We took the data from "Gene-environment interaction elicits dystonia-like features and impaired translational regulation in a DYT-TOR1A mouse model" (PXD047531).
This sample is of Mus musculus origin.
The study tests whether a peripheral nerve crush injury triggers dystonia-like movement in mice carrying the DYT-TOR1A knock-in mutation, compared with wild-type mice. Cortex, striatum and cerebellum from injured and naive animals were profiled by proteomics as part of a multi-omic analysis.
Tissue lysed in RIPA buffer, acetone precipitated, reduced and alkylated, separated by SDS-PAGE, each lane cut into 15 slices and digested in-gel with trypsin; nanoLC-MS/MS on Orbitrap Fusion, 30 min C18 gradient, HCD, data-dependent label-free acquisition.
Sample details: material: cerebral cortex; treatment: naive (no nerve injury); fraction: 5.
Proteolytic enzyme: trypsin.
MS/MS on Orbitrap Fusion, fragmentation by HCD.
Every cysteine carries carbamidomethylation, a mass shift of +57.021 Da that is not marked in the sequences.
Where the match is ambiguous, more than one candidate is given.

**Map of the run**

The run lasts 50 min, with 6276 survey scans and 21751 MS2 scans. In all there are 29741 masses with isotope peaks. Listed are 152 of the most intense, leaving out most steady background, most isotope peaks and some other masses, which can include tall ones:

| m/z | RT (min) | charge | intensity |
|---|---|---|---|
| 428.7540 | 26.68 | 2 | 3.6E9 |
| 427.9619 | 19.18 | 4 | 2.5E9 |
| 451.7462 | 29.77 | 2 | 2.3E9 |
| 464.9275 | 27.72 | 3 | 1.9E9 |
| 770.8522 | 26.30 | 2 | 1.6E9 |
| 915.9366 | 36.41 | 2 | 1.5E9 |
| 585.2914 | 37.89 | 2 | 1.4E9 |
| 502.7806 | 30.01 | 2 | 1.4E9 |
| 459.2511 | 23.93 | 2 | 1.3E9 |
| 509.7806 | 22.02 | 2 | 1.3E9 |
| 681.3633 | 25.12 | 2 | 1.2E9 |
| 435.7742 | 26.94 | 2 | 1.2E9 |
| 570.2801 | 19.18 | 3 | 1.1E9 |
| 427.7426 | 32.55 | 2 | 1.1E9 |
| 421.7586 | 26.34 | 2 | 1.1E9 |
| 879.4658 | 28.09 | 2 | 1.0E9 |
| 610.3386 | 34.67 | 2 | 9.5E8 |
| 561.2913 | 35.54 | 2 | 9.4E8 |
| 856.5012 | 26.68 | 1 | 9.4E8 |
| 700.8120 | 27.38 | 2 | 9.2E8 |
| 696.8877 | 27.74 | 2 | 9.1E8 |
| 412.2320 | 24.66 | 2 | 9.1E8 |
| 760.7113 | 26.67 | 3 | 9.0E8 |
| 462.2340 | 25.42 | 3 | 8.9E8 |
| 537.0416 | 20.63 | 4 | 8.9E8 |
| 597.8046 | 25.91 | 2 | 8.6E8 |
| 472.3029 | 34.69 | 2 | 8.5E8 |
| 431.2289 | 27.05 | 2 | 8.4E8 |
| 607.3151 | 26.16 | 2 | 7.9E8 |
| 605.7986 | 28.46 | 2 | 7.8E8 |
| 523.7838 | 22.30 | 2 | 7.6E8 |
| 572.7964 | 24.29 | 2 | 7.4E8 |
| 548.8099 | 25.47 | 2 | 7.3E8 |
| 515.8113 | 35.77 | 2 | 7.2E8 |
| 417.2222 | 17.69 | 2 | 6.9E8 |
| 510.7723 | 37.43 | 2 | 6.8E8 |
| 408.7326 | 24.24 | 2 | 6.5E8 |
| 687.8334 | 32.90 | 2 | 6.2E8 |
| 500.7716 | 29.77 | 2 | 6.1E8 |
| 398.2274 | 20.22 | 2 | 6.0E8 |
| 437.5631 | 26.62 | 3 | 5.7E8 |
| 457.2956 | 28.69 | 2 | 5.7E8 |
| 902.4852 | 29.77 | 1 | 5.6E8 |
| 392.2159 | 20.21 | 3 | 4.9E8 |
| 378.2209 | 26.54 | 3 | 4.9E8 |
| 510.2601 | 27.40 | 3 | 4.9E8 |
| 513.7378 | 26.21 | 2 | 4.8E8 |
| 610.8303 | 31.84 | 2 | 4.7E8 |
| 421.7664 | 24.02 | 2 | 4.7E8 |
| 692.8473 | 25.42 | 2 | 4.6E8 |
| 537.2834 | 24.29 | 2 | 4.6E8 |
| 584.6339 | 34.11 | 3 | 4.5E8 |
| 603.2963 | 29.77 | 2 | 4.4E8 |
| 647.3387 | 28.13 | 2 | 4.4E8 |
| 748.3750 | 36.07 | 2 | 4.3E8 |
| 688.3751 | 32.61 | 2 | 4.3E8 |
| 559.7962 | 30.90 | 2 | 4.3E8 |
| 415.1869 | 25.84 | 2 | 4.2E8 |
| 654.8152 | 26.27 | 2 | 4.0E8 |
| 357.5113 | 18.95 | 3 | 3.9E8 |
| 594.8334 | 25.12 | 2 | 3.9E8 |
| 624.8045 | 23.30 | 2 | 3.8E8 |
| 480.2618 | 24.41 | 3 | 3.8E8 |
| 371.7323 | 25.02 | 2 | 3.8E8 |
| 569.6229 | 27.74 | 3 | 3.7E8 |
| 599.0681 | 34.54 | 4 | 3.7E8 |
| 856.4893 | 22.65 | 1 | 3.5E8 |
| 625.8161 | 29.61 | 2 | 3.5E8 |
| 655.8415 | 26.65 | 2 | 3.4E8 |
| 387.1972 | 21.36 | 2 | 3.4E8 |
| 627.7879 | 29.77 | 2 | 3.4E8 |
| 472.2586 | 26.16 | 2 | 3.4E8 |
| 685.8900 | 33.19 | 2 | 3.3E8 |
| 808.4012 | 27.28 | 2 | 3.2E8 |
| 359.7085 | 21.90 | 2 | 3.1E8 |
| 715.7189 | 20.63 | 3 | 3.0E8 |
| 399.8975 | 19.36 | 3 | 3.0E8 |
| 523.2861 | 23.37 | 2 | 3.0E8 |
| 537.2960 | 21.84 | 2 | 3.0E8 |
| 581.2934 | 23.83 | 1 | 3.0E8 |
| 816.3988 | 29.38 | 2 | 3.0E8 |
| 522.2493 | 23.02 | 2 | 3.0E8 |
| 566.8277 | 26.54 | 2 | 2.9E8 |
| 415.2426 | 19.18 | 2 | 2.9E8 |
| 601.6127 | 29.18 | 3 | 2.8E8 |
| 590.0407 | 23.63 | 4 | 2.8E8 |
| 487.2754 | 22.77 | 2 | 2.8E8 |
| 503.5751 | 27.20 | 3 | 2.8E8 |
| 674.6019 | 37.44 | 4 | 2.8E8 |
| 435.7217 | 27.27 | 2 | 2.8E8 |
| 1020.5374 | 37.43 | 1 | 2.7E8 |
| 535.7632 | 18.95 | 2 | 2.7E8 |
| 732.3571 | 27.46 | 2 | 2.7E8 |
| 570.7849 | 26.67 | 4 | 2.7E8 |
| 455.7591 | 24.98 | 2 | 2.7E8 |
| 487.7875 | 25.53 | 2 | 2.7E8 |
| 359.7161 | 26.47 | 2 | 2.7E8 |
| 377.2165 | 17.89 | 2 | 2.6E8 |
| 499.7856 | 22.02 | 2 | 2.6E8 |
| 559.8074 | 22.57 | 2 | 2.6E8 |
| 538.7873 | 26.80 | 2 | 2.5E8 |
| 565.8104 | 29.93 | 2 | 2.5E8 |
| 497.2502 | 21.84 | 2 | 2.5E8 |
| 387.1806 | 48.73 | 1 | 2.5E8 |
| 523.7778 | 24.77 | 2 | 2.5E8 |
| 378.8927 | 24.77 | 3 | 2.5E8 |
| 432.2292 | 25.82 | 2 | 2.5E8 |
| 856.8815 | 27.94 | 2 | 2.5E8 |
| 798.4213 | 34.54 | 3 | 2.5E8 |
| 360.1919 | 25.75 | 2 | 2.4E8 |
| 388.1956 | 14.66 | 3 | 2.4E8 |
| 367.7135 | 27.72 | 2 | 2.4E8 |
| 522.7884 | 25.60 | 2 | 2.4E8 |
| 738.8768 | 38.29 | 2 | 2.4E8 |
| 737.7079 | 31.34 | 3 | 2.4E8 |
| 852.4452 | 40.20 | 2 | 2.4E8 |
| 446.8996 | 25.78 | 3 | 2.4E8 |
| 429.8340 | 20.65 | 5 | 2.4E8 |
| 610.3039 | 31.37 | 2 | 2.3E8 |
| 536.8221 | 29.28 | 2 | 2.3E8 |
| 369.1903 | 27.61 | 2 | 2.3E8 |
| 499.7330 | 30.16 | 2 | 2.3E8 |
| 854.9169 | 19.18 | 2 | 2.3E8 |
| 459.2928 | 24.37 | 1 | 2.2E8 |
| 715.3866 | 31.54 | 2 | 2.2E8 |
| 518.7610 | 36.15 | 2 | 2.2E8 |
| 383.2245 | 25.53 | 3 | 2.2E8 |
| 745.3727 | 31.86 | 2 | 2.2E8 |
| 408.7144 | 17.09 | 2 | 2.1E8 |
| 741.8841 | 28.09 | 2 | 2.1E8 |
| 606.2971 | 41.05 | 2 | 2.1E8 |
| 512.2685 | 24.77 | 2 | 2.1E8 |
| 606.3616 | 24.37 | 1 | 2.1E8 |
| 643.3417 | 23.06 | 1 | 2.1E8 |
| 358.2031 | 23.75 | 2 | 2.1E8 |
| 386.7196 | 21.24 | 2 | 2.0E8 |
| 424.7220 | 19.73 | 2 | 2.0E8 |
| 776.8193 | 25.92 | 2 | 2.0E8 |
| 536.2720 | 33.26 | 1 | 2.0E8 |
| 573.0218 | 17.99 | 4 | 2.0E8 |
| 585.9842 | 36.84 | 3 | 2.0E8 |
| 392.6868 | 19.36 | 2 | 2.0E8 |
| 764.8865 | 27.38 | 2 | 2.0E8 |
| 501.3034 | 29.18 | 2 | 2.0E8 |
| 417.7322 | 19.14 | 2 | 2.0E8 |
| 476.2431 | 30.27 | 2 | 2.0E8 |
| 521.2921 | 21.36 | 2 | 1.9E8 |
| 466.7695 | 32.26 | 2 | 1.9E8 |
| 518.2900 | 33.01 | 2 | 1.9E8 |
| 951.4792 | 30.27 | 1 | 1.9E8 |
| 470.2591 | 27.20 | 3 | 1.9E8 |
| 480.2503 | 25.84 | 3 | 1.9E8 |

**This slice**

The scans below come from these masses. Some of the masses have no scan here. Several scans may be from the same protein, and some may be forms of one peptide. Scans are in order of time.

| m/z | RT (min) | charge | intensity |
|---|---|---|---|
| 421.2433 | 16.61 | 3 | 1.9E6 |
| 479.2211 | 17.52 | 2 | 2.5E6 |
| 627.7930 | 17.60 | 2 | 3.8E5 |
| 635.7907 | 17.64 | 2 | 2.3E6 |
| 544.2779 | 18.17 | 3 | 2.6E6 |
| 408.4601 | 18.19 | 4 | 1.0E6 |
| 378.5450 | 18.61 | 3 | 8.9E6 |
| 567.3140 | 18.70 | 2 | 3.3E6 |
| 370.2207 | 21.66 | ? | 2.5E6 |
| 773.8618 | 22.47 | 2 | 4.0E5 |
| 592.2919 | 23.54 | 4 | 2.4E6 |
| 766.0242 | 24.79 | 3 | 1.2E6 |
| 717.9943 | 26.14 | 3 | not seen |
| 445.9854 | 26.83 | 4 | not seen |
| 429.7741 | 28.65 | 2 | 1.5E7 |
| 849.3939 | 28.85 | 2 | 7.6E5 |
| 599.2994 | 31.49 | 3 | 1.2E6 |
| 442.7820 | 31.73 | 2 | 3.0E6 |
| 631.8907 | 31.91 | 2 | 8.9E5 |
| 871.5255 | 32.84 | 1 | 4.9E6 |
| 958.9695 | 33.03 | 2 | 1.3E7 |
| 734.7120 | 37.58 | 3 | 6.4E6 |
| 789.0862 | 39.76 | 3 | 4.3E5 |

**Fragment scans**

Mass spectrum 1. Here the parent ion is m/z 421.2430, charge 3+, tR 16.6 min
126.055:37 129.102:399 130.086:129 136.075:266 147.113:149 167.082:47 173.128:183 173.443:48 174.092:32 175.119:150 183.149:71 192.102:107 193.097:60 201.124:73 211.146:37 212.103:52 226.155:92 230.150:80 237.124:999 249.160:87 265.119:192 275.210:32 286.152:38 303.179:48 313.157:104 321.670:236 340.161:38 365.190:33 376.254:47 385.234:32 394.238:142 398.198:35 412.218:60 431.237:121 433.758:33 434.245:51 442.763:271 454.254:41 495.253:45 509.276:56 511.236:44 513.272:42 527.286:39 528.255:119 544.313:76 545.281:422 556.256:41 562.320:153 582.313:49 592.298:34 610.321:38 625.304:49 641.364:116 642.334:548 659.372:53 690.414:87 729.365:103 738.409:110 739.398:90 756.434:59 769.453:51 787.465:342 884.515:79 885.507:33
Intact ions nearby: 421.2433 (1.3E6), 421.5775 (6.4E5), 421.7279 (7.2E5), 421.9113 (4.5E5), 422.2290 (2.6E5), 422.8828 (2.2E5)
Interpreted peaks: 147.113 -> y1 +K, 275.210 -> y2 +K, 376.254 -> y3 +T, 562.320 -> y5 +GE, 690.414 -> y6 +K, 787.465 -> y7 +P, 394.238 -> y7(2+), 884.515 -> y8 +P, 442.763 -> y8(2+), 265.119 -> b2 +TY, 129.102 -> y1-H2O, 130.086 -> y1-NH3, 544.313 -> y5-H2O, 769.453 -> y7-H2O, 385.234 -> y7-H2O(2+), 433.758 -> y8-H2O(2+), 434.245 -> y8-NH3(2+), 237.124 -> a2, 183.149 -> internal-IP-CO, 211.146 -> internal-IP, 226.155 -> internal-PK, 230.150 -> internal-TK, 412.218 -> internal-PKGE, 610.321 -> internal-PPKGET, 641.364 -> internal-PKGETK, 136.075 -> imm Y
Call: TYIPPKGETKK
Assignment confidence: 0.99
Other possibilities: n/a
From: High mobility group protein B1 (Hmgb1, P63158)

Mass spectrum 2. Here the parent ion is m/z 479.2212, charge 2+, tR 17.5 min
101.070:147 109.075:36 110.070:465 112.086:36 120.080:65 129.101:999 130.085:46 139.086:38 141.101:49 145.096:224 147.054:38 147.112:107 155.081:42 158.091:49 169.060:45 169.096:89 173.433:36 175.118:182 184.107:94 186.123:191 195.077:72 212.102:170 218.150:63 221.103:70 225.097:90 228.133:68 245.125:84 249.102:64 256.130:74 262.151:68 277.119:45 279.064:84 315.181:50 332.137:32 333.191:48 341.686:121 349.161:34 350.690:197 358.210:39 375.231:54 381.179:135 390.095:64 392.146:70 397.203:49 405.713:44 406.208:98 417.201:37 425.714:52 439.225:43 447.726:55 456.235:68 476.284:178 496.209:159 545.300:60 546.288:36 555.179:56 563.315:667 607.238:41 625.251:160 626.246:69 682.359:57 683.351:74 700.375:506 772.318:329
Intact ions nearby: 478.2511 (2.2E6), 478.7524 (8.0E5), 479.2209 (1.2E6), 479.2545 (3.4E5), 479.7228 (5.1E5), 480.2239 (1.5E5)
Interpreted peaks: 147.112 -> y1 +K, 218.150 -> y2 +A, 381.179 -> y3 +M(diox), 496.209 -> y4 +D, 625.251 -> y5 +E, 772.318 -> y6 +F, 186.123 -> b2 +GK, 333.191 -> b3 +F, 129.101 -> y1-H2O, 130.085 -> y1-NH3, 607.238 -> y5-H2O, 169.096 -> b2-NH3, 315.181 -> b3-H2O, 120.080 -> imm F
Call: GKFEDM(diox)AK
Assignment confidence: 0.90
Other possibilities: n/a
From: High mobility group protein B1 (Hmgb1, P63158)

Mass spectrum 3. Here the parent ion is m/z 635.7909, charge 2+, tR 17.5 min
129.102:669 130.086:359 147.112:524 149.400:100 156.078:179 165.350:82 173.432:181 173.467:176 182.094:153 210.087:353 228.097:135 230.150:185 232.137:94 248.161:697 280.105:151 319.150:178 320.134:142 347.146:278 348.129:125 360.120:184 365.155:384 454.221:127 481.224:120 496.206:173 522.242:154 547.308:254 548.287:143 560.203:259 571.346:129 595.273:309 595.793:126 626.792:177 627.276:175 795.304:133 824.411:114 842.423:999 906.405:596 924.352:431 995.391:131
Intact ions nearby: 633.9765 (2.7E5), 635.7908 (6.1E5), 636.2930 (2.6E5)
Interpreted peaks: 147.112 -> y1 +K, 248.161 -> y2 +T, 547.308 -> y5 +AEV, 522.242 -> y9(2+), 228.097 -> b2 +(ac)-AN, 365.155 -> b3 +H, 795.304 -> b7, 924.352 -> b8 +E, 129.102 -> y1-H2O, 130.086 -> y1-NH3, 230.150 -> y2-H2O, 842.423 -> y8-CH4SO, 210.087 -> b2-H2O, 347.146 -> b3-H2O, 348.129 -> b3-NH3, 626.792 -> precursor-H2O(2+), 627.276 -> precursor-NH3(2+), 360.120 -> internal-PM(ox)D, 560.203 -> internal-PM(ox)DAE
Call: (ac)-ANHPM(ox)DAEVTK
Assignment confidence: 0.80
Other possibilities: n/a
From: AP-2 complex subunit alpha-1 (Ap2a1, P17426), if the peptide is right

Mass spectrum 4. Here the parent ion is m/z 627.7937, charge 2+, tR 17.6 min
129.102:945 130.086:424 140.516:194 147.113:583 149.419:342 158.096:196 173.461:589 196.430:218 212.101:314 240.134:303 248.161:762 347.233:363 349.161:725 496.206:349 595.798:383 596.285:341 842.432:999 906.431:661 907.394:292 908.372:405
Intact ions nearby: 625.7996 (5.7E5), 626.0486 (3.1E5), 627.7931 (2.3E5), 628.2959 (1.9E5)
Interpreted peaks: 147.113 -> y1 +K, 248.161 -> y2 +T, 347.233 -> y3 +V, 906.431 -> y8, 212.101 -> b2 +(+26)-AN, 349.161 -> b3 +H, 908.372 -> b8, 129.102 -> y1-H2O, 130.086 -> y1-NH3, 842.432 -> y8-CH4SO, 595.798 -> precursor-CH4SO(2+)
Call: (+26)-ANHPM(ox)DAEVTK
Assignment confidence: 0.85
Other possibilities: n/a
From: AP-2 complex subunit alpha-1 (Ap2a1, P17426)

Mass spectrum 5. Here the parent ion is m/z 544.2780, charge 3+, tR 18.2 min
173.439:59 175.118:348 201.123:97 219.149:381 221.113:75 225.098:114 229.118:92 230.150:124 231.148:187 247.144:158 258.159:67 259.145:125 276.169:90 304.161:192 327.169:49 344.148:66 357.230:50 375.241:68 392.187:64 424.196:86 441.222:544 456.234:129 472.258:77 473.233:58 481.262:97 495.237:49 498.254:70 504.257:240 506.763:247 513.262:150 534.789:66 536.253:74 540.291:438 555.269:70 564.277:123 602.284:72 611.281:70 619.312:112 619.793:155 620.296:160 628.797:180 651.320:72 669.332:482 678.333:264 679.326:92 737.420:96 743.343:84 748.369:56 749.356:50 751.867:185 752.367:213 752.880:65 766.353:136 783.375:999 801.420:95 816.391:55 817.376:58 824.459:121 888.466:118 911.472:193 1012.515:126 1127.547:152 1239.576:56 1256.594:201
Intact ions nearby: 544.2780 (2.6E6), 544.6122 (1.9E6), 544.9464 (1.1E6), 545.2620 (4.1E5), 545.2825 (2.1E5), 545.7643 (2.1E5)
Interpreted peaks: 175.118 -> y1 +R, 304.161 -> y2 +E, 441.222 -> y3 +H, 221.113 -> y3(2+), 540.291 -> y4 +V, 669.332 -> y5 +E, 783.375 -> y6 +N, 392.187 -> y6(2+), 911.472 -> y7 +K, 456.234 -> y7(2+), 1012.515 -> y8 +T, 506.763 -> y8(2+), 1127.547 -> y9 +D, 564.277 -> y9(2+), 1256.594 -> y10 +E, 628.797 -> y10(2+), 678.333 -> y11(2+) +V, 751.867 -> y12(2+) +F, 276.169 -> b2 +KF, 375.241 -> b3 +V, 619.312 -> b5 +ED, 424.196 -> y3-NH3, 651.320 -> y5-H2O, 766.353 -> y6-NH3, 498.254 -> y8-NH3(2+), 555.269 -> y9-H2O(2+), 1239.576 -> y10-NH3, 619.793 -> y10-H2O(2+), 743.343 -> y12-NH3(2+), 258.159 -> b2-H2O, 259.145 -> b2-NH3, 357.230 -> b3-H2O, 602.284 -> b5-NH3, 473.233 -> b8-NH3(2+), 201.123 -> internal-VE-CO, 219.149 -> internal-FV-CO, 229.118 -> internal-VE, 230.150 -> internal-TK, 247.144 -> internal-FV, 344.148 -> internal-VED, 620.296 -> y10-H2O(2+) iso1, 752.367 -> y12(2+) iso1
Call: KFVEDTKNEVHER
Assignment confidence: 0.99
Other possibilities: n/a
From: Carbonyl reductase [NADPH] 3 (Cbr3, Q8K354)

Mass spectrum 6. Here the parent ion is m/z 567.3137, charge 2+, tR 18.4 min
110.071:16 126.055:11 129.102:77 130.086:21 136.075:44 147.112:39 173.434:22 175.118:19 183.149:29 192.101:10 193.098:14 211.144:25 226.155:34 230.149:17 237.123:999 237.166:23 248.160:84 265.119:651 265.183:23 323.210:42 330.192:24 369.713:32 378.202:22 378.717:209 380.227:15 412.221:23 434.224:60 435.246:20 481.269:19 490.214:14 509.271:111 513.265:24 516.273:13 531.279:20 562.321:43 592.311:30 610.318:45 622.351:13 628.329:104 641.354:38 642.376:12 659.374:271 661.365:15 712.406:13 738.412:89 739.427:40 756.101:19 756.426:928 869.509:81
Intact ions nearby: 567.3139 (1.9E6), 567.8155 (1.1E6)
Compared with scan 1, this peptide measures about 128.09 Da lighter. Recurring here: that scan's b2 and y1. Shifted by that mass, divided by the ion's charge: that scan's y3 to 248.160 (y2 here), y5 to 434.224 (y4 here), y6 to 562.321 (y5 here), y7 to 659.374 (y6 here), y7(2+) to 330.192 (y6(2+) here).
Interpreted peaks: 147.112 -> y1 +K, 248.160 -> y2 +T, 434.224 -> y4 +GE, 562.321 -> y5 +K, 659.374 -> y6 +P, 330.192 -> y6(2+), 756.426 -> y7 +P, 378.717 -> y7(2+), 869.509 -> y8 +I, 265.119 -> b2 +TY, 378.202 -> b3 +I, 129.102 -> y1-H2O, 130.086 -> y1-NH3, 230.149 -> y2-H2O, 738.412 -> y7-H2O, 369.713 -> y7-H2O(2+), 237.123 -> a2, 183.149 -> internal-IP-CO, 211.144 -> internal-IP, 226.155 -> internal-PK, 323.210 -> internal-PPK, 380.227 -> internal-PPKG, 412.221 -> internal-PKGE, 509.271 -> internal-PPKGE, 513.265 -> internal-PKGET, 610.318 -> internal-PPKGET, 136.075 -> imm Y
Call: TYIPPKGETK
Assignment confidence: 0.99
Other possibilities: n/a
From: High mobility group protein B1 (Hmgb1, P63158)

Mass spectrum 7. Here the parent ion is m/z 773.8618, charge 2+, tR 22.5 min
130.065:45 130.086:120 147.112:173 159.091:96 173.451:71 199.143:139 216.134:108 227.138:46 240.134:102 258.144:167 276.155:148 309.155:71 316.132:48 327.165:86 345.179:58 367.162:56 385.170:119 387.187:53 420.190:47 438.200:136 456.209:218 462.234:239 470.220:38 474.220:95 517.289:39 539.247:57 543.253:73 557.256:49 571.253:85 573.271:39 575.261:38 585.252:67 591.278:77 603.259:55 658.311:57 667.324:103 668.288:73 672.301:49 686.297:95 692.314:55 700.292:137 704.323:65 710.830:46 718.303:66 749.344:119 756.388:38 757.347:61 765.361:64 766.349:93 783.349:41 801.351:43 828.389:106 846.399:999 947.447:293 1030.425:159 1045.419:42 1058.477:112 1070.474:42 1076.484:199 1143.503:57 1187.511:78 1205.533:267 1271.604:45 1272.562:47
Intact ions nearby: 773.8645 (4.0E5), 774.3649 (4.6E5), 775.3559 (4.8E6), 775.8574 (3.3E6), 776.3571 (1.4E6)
Interpreted peaks: 147.112 -> y1 +K, 276.155 -> y2 +E, 517.289 -> y4 +LQ, 539.247 -> y8(2+), 227.138 -> b2 +(ac)-AL, 470.220 -> b4 +EN, 1030.425 -> b8, 1143.503 -> b9 +L, 130.086 -> y1-NH3, 258.144 -> y2-H2O, 387.187 -> y3-NH3, 385.170 -> b6-NH3(2+), 199.143 -> a2, 765.361 -> precursor-NH3(2+)
Call: (ac)-ALENCREDLQEK
Assignment confidence: 0.90
Other possibilities: n/a
From: Carbonyl reductase [NADPH] 3 (Cbr3, Q8K354)

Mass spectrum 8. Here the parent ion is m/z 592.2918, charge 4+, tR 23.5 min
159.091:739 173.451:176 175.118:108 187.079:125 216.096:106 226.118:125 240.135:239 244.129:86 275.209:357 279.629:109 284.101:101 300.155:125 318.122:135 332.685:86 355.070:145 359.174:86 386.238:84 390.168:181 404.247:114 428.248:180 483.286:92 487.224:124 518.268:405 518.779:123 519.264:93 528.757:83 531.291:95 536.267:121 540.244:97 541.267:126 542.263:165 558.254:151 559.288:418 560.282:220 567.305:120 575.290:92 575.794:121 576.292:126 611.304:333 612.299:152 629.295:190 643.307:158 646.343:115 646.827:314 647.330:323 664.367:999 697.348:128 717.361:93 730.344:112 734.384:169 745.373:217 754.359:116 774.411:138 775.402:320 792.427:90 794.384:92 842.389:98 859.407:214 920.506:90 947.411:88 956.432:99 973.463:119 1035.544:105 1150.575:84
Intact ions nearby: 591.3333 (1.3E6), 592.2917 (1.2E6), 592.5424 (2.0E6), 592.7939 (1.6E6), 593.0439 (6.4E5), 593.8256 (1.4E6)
Interpreted peaks: 275.209 -> y2 +KK, 404.247 -> y3 +E, 567.305 -> y4 +Y, 664.367 -> y5 +P, 332.685 -> y5(2+), 792.427 -> y6 +Q, 920.506 -> y7 +K, 1035.544 -> y8 +D, 518.268 -> y8(2+), 1150.575 -> y9 +D, 575.794 -> y9(2+), 611.304 -> y10(2+) +A, 646.827 -> y11(2+) +A, 697.348 -> y12(2+) +T, 754.359 -> y13(2+) +N, 541.267 -> y14(3+) +N, 428.248 -> b4, 559.288 -> b5 +M, 745.373 -> b6 +W, 859.407 -> b7 +N, 973.463 -> b8 +N, 487.224 -> b8(2+), 386.238 -> y3-H2O, 647.330 -> y5-NH3, 774.411 -> y6-H2O, 775.402 -> y6-NH3, 542.263 -> b5-NH3, 842.389 -> b7-NH3, 956.432 -> b8-NH3, 528.757 -> b9-H2O(2+), 531.291 -> a5, 216.096 -> internal-NT, 226.118 -> internal-QP, 244.129 -> internal-DK, 300.155 -> internal-LGE, 159.091 -> imm W, 576.292 -> y9(2+) iso1
Call: KLGEMWNNTAADDKQPYEKK
Assignment confidence: 0.99
Other possibilities: n/a
From: High mobility group protein B1 (Hmgb1, P63158)

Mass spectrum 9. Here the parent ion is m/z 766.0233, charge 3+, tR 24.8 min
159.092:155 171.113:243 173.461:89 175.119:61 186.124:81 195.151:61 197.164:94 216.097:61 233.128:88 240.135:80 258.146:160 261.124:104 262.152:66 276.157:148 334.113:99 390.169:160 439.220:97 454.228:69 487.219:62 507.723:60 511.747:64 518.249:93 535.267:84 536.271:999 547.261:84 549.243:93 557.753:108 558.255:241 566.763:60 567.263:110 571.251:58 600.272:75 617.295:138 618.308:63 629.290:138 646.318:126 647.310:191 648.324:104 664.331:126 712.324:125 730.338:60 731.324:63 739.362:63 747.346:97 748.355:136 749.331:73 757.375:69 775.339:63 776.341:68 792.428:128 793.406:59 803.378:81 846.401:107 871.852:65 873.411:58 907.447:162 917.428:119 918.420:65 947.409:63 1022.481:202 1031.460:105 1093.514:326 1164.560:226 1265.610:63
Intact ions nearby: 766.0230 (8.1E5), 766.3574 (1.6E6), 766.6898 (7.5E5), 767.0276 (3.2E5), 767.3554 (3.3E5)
Interpreted peaks: 276.157 -> y2 +EK, 439.220 -> y3 +Y, 536.271 -> y4 +P, 664.331 -> y5 +Q, 792.428 -> y6 +K, 907.447 -> y7 +D, 454.228 -> y7(2+), 1022.481 -> y8 +D, 511.747 -> y8(2+), 1093.514 -> y9 +A, 547.261 -> y9(2+), 1164.560 -> y10 +A, 1265.610 -> y11 +T, 747.346 -> y13(2+) +NN, 171.113 -> b1 +(ac)-K, 617.295 -> b5, 803.378 -> b6 +W, 917.428 -> b7 +N, 1031.460 -> b8 +N, 566.763 -> b9(2+) +T, 258.146 -> y2-H2O, 646.318 -> y5-H2O, 647.310 -> y5-NH3, 600.272 -> b5-NH3, 507.723 -> b8-NH3(2+), 557.753 -> b9-H2O(2+), 558.255 -> b9-NH3(2+), 629.290 -> b11-NH3(2+), 216.097 -> internal-NT, 233.128 -> internal-PY-CO, 261.124 -> internal-PY, 390.169 -> internal-PYE, 487.219 -> internal-DDKQ, 159.092 -> imm W
Call: (ac)-KLGEM(ox)WNNTAADDKQPYEK
Assignment confidence: 0.99
Other possibilities: n/a
From: High mobility group protein B1 (Hmgb1, P63158)

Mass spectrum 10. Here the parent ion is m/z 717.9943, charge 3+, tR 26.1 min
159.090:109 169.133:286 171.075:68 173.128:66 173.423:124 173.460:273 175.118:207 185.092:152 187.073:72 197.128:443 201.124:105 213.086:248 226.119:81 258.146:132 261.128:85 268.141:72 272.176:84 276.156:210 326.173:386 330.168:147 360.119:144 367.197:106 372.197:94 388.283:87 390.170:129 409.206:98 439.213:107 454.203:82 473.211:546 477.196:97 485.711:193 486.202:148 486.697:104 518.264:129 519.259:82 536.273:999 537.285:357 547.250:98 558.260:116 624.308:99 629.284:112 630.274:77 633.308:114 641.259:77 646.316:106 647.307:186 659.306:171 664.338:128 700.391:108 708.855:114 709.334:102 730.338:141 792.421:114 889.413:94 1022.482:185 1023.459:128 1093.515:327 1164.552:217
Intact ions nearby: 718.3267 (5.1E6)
Relative to scan 9, the neutral mass is about 144.09 Da lighter. Shared peaks include scan 9's y2, y3, y4, y5, y6, y8, y9 and y10. Moved by the same mass: that scan's b5 to 473.211 (b4 here).
Interpreted peaks: 276.156 -> y2 +EK, 439.213 -> y3 +Y, 536.273 -> y4 +P, 664.338 -> y5 +Q, 792.421 -> y6 +K, 1022.482 -> y8 +DD, 1093.515 -> y9 +A, 1164.552 -> y10 +A, 633.308 -> y11(2+) +T, 197.128 -> b2 +(+26)-LG, 326.173 -> b3 +E, 473.211 -> b4 +M(ox), 258.146 -> y2-H2O, 518.264 -> y4-H2O, 646.316 -> y5-H2O, 647.307 -> y5-NH3, 624.308 -> y11-H2O(2+), 409.206 -> b4-CH4SO, 709.334 -> b6-CH4SO, 169.133 -> a2, 187.073 -> internal-GE, 226.119 -> internal-QP, 390.170 -> internal-PYE, 159.090 -> imm W
Call: (+26)-LGEM(ox)WNNTAADDKQPYEK
Assignment confidence: 0.85
Other possibilities: (+26)-LGEMW(ox)NNTAADDKQPYEK [0.05]
Positional isomers that this scan does not fully resolve.
From: High mobility group protein B1 (Hmgb1, P63158)

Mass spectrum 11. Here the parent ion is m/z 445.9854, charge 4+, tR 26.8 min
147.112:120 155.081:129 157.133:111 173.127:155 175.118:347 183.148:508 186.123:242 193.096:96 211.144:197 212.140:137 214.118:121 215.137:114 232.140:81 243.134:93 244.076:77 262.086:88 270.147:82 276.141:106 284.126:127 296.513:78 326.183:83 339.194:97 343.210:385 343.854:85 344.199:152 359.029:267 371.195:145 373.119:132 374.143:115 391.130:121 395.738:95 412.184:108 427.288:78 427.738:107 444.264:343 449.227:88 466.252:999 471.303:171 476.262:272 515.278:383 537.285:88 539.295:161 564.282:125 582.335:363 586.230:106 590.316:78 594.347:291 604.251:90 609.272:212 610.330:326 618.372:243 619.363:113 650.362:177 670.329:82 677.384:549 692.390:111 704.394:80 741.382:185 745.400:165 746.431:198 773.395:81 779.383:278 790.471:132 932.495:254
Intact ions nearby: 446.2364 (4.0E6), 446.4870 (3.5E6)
Interpreted peaks: 175.118 -> y1 +R, 232.140 -> y2 +G, 466.252 -> y4 +PH, 594.347 -> y5 +K, 741.382 -> y6 +M(ox), 371.195 -> y6(2+), 427.738 -> y7(2+) +I, 476.262 -> y8(2+) +P, 704.394 -> y12(2+), 214.118 -> b2 +NV, 374.143 -> b3 +C, 449.227 -> y4-NH3, 677.384 -> y6-CH4SO, 339.194 -> y6-CH4SO(2+), 790.471 -> y7-CH4SO, 395.738 -> y7-CH4SO(2+), 444.264 -> y8-CH4SO(2+), 586.230 -> b5-H2O, 186.123 -> a2, 373.119 -> internal-CTE-H2O, 391.130 -> internal-CTE
Call: NVCTELLPIM(ox)KPHGR
Assignment confidence: 0.99
Other possibilities: n/a
From: Carbonyl reductase [NADPH] 3 (Cbr3, Q8K354)
Probable co-eluting peptide: GVFPGEQFKPAR (3+), giving 343.210 -> y3, 471.303 -> y4, 618.372 -> y5, 746.431 -> y6, 932.495 -> y8

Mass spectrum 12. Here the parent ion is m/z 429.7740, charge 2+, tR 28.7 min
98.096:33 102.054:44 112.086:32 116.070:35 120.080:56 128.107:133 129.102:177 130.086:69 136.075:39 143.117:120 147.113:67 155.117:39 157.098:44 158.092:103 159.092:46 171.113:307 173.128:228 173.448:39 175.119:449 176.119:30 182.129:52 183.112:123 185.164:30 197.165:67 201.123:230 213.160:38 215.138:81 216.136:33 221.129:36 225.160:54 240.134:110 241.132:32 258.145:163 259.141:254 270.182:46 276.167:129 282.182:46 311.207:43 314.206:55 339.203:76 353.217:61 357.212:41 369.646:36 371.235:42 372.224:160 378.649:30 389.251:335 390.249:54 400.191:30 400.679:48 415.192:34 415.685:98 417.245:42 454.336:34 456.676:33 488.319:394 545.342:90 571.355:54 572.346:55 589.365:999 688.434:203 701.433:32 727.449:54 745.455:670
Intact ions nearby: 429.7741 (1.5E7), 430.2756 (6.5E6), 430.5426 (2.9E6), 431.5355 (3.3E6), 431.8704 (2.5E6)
Interpreted peaks: 175.119 -> y1 +R, 276.167 -> y2 +T, 389.251 -> y3 +L, 488.319 -> y4 +V, 589.365 -> y5 +T, 688.434 -> y6 +V, 745.455 -> y7 +G, 171.113 -> b2 +LG, 270.182 -> b3 +V, 158.092 -> y1-NH3, 259.141 -> y2-NH3, 372.224 -> y3-NH3, 571.355 -> y5-H2O, 727.449 -> y7-H2O, 353.217 -> b4-H2O, 143.117 -> a2, 129.102 -> internal-GV-CO, 157.098 -> internal-GV, 173.128 -> internal-VT-CO, 183.112 -> internal-VT-H2O, 185.164 -> internal-VL-CO, 201.123 -> internal-VT, 213.160 -> internal-VL, 215.138 -> internal-LT, 240.134 -> internal-GVT-H2O, 258.145 -> internal-GVT, 314.206 -> internal-TVL, 357.212 -> internal-GVTV, 112.086 -> imm R-NH3
Call: LGVTVLTR
Assignment confidence: 0.99
Other possibilities: n/a
From: Carbonyl reductase [NADPH] 3 (Cbr3, Q8K354)

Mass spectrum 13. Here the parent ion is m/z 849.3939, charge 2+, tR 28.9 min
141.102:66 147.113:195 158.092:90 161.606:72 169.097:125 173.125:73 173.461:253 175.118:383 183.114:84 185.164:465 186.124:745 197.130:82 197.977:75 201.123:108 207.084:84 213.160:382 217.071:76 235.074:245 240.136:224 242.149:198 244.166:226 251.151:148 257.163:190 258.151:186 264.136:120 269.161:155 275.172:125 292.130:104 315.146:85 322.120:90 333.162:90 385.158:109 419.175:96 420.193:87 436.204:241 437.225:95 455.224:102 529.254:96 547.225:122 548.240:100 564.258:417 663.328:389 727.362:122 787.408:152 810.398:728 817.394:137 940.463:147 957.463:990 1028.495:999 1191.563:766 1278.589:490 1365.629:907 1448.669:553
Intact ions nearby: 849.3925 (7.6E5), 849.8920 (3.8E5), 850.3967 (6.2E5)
Interpreted peaks: 175.118 -> y1 +R, 436.204 -> y3 +TC, 564.258 -> y4 +Q, 663.328 -> y5 +V, 810.398 -> y6 +F, 957.463 -> y7 +F, 1028.495 -> y8 +A, 1191.563 -> y9 +Y, 1278.589 -> y10 +S, 1365.629 -> y11 +S, 186.124 -> b2 +GK, 333.162 -> b3 +M(ox), 420.193 -> b4 +S, 158.092 -> y1-NH3, 419.175 -> y3-NH3, 547.225 -> y4-NH3, 1448.669 -> y12-CH4SO, 169.097 -> b2-NH3, 269.161 -> b3-CH4SO, 315.146 -> b3-H2O, 817.394 -> precursor-CH4SO(2+), 235.074 -> internal-M(ox)S
Call: GKM(ox)SSYAFFVQTCR
Assignment confidence: 0.99
Other possibilities: n/a
From: High mobility group protein B1 (Hmgb1, P63158) (or a close relative)

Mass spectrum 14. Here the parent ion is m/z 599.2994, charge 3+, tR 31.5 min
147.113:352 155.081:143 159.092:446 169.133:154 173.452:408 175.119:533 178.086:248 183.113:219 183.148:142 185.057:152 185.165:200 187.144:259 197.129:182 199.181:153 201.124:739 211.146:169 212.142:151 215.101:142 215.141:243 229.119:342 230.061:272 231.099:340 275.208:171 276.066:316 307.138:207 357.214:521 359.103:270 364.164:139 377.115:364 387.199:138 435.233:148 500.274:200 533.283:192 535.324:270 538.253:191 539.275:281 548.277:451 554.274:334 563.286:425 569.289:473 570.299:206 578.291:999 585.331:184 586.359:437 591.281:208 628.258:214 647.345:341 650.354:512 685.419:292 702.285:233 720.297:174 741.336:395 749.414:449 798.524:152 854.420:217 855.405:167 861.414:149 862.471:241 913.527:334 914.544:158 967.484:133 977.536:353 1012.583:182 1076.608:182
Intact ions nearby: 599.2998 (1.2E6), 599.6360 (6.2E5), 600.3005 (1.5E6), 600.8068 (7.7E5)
Interpreted peaks: 147.113 -> y1 +K, 275.208 -> y2 +K, 535.324 -> y4 +LM(ox), 650.354 -> y5 +D, 749.414 -> y6 +V, 977.536 -> y8 +DL, 1076.608 -> y9 +V, 276.066 -> b2 +CD, 377.115 -> b3 +T, 720.297 -> b6 +LTE, 586.359 -> y5-CH4SO, 359.103 -> b3-H2O, 702.285 -> b6-H2O
Call: CDTLTEVDLVDLM(ox)KK
Assignment confidence: 0.99
Other possibilities: n/a
From: Carbonyl reductase [NADPH] 3 (Cbr3, Q8K354)

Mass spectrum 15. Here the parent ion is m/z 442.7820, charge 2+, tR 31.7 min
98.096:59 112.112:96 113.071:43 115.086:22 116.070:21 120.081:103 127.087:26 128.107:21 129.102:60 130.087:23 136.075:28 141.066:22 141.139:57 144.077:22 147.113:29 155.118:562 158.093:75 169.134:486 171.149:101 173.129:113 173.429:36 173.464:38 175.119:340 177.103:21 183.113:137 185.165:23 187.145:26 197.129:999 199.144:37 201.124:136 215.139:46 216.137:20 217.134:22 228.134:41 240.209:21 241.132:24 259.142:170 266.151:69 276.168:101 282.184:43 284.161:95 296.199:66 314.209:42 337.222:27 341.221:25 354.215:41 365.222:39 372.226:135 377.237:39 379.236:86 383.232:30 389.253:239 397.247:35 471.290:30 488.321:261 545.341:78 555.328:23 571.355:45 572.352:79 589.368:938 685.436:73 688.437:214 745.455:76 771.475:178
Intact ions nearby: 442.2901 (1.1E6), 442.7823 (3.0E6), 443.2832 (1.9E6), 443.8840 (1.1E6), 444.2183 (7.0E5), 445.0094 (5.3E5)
Compared with scan 12, the neutral mass is about 26.02 Da heavier. Shared peaks include that scan's y1, y2, y3, y4, y5, y6 and y7. Shifted by that mass: scan 12's b2 to 197.129, b3 to 296.199.
Interpreted peaks: 175.119 -> y1 +R, 276.168 -> y2 +T, 389.253 -> y3 +L, 488.321 -> y4 +V, 589.368 -> y5 +T, 688.437 -> y6 +V, 745.455 -> y7 +G, 197.129 -> b2 +(+26)-LG, 296.199 -> b3 +V, 397.247 -> b4 +T, 158.093 -> y1-NH3, 259.142 -> y2-NH3, 372.226 -> y3-NH3, 471.290 -> y4-NH3, 571.355 -> y5-H2O, 379.236 -> b4-H2O, 112.112 -> a1, 169.134 -> a2, 173.129 -> internal-VT-CO, 183.113 -> internal-VT-H2O, 187.145 -> internal-LT-CO, 201.124 -> internal-VT, 215.139 -> internal-LT, 314.209 -> internal-TVL
Call: (+26)-LGVTVLTR
Assignment confidence: 0.85
Other possibilities: n/a
From: Carbonyl reductase [NADPH] 3 (Cbr3, Q8K354)

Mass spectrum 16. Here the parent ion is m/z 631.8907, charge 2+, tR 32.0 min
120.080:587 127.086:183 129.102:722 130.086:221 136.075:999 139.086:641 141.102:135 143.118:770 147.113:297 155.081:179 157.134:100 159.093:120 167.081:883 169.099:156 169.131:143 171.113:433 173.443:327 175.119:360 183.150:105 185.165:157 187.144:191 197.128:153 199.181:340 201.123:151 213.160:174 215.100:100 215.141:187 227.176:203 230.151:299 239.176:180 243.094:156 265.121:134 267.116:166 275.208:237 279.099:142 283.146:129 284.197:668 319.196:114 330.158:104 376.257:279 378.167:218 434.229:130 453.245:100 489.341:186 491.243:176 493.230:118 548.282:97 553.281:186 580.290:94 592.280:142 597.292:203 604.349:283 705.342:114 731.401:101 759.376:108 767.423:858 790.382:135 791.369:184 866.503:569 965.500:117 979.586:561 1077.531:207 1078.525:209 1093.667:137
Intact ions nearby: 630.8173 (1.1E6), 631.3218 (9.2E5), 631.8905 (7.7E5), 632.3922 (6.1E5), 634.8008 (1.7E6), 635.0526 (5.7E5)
Interpreted peaks: 147.113 -> y1 +K, 275.208 -> y2 +K, 376.257 -> y3 +T, 489.341 -> y4 +I, 767.423 -> y6 +YD, 866.503 -> y7 +V, 979.586 -> y8 +L, 171.113 -> b2 +GI, 284.197 -> b3 +I, 129.102 -> y1-H2O, 130.086 -> y1-NH3, 143.118 -> a2, 378.167 -> internal-VYD, 493.230 -> internal-YDIT, 136.075 -> imm Y
Call: GIILVYDITKK
Assignment confidence: 0.99
Other possibilities: n/a
From: Ras-related protein Rab-12 (Rab12, P35283)

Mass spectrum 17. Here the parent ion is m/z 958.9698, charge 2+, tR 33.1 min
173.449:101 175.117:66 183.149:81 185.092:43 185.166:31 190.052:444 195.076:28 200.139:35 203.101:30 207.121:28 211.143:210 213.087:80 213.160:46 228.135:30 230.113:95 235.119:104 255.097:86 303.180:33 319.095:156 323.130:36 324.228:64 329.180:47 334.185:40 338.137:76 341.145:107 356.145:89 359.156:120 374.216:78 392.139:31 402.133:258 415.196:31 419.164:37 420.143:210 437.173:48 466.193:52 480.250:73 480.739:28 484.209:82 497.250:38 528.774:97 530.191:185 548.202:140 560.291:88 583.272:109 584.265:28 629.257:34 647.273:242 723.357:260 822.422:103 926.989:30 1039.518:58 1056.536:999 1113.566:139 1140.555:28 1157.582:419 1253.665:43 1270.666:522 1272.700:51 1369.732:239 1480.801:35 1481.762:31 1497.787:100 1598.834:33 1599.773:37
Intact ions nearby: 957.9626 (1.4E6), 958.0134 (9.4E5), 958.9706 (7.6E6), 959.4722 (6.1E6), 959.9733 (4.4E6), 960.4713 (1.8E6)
Interpreted peaks: 175.117 -> y1 +R, 303.180 -> y2 +Q, 374.216 -> y3 +A, 560.291 -> y4 +W, 723.357 -> y5 +Y, 822.422 -> y6 +V, 480.250 -> y7(2+) +H, 1056.536 -> y8 +P, 528.774 -> y8(2+), 1157.582 -> y9 +T, 1270.666 -> y10 +L, 1369.732 -> y11 +V, 1497.787 -> y12 +Q, 1598.834 -> y13 +T, 190.052 -> b1 +(ac)-M(ox), 319.095 -> b2 +E, 420.143 -> b3 +T, 548.202 -> b4 +Q, 647.273 -> b5 +V, 1039.518 -> y8-NH3, 1140.555 -> y9-NH3, 255.097 -> b2-CH4SO, 356.145 -> b3-CH4SO, 402.133 -> b3-H2O, 530.191 -> b4-H2O, 583.272 -> b5-CH4SO, 629.257 -> b5-H2O, 185.166 -> internal-VL-CO, 200.139 -> internal-QV-CO, 213.160 -> internal-VL, 228.135 -> internal-QV, 230.113 -> internal-TQ, 235.119 -> internal-PH, 329.180 -> internal-TQV, 334.185 -> internal-PHV, 341.145 -> internal-ETQ-H2O, 359.156 -> internal-ETQ, 497.250 -> internal-PHVY
Call: (ac)-M(ox)ETQVLTPHVYWAQR
Assignment confidence: 0.99
Other possibilities: n/a
From: Very-long-chain (3R)-3-hydroxyacyl-CoA dehydratase 3 (Hacd3, Q8K2C9)

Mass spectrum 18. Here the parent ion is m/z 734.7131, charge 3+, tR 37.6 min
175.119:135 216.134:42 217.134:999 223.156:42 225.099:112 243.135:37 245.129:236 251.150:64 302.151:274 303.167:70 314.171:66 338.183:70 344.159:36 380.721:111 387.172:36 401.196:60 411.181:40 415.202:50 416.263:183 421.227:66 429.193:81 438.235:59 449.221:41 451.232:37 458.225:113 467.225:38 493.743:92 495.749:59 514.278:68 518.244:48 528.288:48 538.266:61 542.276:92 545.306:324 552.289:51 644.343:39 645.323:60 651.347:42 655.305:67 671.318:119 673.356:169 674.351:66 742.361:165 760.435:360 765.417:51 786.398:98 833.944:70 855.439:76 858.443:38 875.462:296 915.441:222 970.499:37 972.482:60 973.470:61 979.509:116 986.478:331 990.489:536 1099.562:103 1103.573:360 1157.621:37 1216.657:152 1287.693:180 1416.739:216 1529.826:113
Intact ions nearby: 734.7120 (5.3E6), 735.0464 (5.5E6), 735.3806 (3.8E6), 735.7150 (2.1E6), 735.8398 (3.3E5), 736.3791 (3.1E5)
Interpreted peaks: 786.398 -> y6, 1416.739 -> b13, 1529.826 -> b14 +I, 765.417 -> b14(2+), 833.944 -> b15(2+) +H, 518.244 -> y4-H2O, 655.305 -> y5-H2O
Call: VRFGLADMIQDAVIHHHDK
Assignment confidence: 0.45
Other possibilities: ESGHRVAGGRPGWQLAAAEPR [0.15]
More than one peptide fits the precursor and some of the fragments.
From: Unconventional myosin-XVI (Myo16, Q5DU14), if the peptide is right

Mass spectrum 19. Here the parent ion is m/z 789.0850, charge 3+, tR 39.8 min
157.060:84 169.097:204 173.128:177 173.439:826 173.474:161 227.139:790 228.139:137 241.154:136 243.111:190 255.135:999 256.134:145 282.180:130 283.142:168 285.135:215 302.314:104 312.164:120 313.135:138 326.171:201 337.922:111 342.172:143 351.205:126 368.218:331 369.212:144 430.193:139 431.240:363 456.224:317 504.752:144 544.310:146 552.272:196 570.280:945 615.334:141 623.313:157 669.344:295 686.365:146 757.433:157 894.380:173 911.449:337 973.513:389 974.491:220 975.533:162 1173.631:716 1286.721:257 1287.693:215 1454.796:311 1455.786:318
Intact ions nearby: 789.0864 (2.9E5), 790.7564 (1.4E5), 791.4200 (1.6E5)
Interpreted peaks: 431.240 -> y3 +HFK, 757.433 -> y6 +NVL, 973.513 -> y8 +TD, 1173.631 -> y10 +SI, 1286.721 -> y11 +I, 1454.796 -> y13 +PA, 255.135 -> b2 +(+26)-VE, 368.218 -> b3 +L, 570.280 -> b5 +SD, 669.344 -> b6 +V, 911.449 -> b8 +QN, 552.272 -> b5-H2O, 227.139 -> a2, 169.097 -> internal-PA, 243.111 -> internal-QN, 282.180 -> internal-PAI, 283.142 -> internal-NPA, 285.135 -> internal-HF, 369.212 -> internal-PAIS, 430.193 -> internal-SDVQ
Call: (+26)-VELSDVQNPAISITDNVLHFK
Assignment confidence: 0.90
Other possibilities: n/a
From: Very-long-chain (3R)-3-hydroxyacyl-CoA dehydratase 3 (Hacd3, Q8K2C9)

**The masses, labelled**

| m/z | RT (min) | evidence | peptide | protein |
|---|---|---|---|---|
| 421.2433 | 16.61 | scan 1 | TYIPPKGETKK | Hmgb1 |
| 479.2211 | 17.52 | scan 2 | GKFEDM(diox)AK | Hmgb1 |
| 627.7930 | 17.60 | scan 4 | (+26)-ANHPM(ox)DAEVTK | Ap2a1 |
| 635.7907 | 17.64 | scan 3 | (ac)-ANHPM(ox)DAEVTK (uncertain) | Ap2a1, if the peptide is right |
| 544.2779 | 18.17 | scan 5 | KFVEDTKNEVHER | Cbr3 |
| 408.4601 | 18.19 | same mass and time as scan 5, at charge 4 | KFVEDTKNEVHER | Cbr3 |
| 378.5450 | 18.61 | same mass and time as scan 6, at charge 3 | TYIPPKGETK | Hmgb1 |
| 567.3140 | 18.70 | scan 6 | TYIPPKGETK | Hmgb1 |
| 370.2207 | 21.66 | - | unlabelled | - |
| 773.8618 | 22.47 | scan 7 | (ac)-ALENCREDLQEK | Cbr3 |
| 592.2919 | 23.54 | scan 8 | KLGEMWNNTAADDKQPYEKK | Hmgb1 |
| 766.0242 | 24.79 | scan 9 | (ac)-KLGEM(ox)WNNTAADDKQPYEK | Hmgb1 |
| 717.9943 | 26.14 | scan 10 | (+26)-LGEM(ox)WNNTAADDKQPYEK (site uncertain) | Hmgb1 |
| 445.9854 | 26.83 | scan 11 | NVCTELLPIM(ox)KPHGR | Cbr3 |
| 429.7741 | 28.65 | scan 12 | LGVTVLTR | Cbr3 |
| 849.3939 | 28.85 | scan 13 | GKM(ox)SSYAFFVQTCR | Hmgb1 (or a close relative) |
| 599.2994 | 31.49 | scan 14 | CDTLTEVDLVDLM(ox)KK | Cbr3 |
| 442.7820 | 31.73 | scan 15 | (+26)-LGVTVLTR | Cbr3 |
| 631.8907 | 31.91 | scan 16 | GIILVYDITKK | Rab12 |
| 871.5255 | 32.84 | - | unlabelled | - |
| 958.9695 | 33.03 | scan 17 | (ac)-M(ox)ETQVLTPHVYWAQR | Hacd3 |
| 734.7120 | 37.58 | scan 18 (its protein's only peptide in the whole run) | VRFGLADMIQDAVIHHHDK (only a guess) | Myo16, if the peptide is right (rests on one peptide) |
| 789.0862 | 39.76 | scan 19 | (+26)-VELSDVQNPAISITDNVLHFK | Hacd3 |

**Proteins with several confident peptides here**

- Scans 1, 2, 6, 8, 9, 10 and 13: 7 peptides of High mobility group protein B1 (Hmgb1, P63158). These scans cover residues 11-24, 58-65, 77-87 and 128-147 of its 215 residues. 1 of the peptides could also come from a close relative.
- Scans 5, 7, 11, 12, 14 and 15: 5 peptides of Carbonyl reductase [NADPH] 3 (Cbr3, Q8K354). These scans cover residues 120-134, 146-157, 160-186 and 199-206 of its 277 residues.
- Scans 17 and 19: 2 peptides of Very-long-chain (3R)-3-hydroxyacyl-CoA dehydratase 3 (Hacd3, Q8K2C9). These scans cover residues 1-15 and 23-43 of its 362 residues.